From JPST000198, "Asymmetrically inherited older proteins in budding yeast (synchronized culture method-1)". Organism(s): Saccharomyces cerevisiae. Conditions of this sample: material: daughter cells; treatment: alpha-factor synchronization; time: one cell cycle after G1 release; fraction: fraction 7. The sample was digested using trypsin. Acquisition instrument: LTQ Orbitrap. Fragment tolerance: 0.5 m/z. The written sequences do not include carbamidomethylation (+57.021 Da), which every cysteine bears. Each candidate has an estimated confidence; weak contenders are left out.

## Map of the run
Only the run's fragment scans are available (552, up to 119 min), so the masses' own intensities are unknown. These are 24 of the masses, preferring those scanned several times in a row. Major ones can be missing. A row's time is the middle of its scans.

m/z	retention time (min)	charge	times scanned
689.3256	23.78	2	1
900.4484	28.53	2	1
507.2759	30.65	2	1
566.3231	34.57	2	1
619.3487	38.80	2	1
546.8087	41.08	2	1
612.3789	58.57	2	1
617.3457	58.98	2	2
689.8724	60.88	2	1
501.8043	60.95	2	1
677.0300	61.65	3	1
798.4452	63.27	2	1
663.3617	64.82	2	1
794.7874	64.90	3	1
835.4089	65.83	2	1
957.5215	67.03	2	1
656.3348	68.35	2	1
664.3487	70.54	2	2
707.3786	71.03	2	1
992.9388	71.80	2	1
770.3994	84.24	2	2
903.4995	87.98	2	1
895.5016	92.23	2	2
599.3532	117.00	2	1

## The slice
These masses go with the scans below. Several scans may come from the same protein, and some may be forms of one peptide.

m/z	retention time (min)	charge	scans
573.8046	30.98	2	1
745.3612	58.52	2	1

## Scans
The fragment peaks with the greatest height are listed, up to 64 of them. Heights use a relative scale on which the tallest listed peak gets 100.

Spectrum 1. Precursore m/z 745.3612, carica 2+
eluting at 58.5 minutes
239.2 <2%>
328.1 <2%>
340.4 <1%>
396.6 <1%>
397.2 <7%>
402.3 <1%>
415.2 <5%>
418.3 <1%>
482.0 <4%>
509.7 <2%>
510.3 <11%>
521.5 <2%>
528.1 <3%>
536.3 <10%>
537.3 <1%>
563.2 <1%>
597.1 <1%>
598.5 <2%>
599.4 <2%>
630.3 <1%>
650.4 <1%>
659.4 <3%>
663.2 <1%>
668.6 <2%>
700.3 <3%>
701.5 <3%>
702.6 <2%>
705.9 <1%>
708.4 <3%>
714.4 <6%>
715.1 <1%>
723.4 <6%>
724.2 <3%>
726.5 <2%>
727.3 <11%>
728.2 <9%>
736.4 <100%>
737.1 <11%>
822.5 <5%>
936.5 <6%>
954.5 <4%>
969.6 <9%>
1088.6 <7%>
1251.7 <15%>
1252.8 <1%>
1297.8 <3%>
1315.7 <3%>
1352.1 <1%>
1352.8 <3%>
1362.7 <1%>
Likeliest peptide: HTYGGNVVTDRDR, probability 0.95
From: Serine/threonine-protein kinase KIN4 (KIN4, Q01919)
Peak identities: 239.2 is b2, 630.3 is b6, 701.5 is a7, 736.4 is precursor-H2O++, 1088.6 is y10, 1251.7 is y11, 1252.8 is y11 isotope, 1297.8 is b12-H2O, 1315.7 is b12, 1352.8 is y12

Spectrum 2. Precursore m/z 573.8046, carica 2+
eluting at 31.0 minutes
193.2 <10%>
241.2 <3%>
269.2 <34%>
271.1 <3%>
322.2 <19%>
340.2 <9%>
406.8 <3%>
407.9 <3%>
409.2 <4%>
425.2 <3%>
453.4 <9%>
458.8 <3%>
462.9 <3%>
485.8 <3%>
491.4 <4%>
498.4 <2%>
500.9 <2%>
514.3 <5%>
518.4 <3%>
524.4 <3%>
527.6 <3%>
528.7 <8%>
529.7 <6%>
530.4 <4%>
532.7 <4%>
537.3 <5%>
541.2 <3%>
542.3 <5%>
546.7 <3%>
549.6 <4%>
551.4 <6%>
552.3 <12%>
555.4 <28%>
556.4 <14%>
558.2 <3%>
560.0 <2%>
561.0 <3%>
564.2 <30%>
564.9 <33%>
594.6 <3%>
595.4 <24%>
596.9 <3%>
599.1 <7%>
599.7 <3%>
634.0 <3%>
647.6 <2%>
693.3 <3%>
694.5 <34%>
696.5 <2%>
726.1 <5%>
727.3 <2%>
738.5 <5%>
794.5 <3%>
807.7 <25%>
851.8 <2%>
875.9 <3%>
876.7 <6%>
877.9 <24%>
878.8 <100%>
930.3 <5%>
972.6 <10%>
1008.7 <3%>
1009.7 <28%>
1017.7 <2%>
Likeliest peptide: HMAIVGELDR(+6), probability 0.99
From: Vacuolar protein sorting-associated protein 45 (VPS45, P38932)
Peak identities: 241.2 is a2, 269.2 is b2, 322.2 is b3-H2O, 340.2 is b3, 453.4 is b4, 524.4 is a5, 552.3 is b5, 564.9 is precursor-H2O++, 595.4 is y5, 694.5 is y6, 738.5 is b7, 807.7 is y7, 878.8 is y8, 1009.7 is y9

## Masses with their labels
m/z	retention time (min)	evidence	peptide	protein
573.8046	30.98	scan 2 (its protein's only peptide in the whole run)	HMAIVGELDR(+6)	VPS45 (rests on one peptide)
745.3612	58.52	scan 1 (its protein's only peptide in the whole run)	HTYGGNVVTDRDR	KIN4 (rests on one peptide)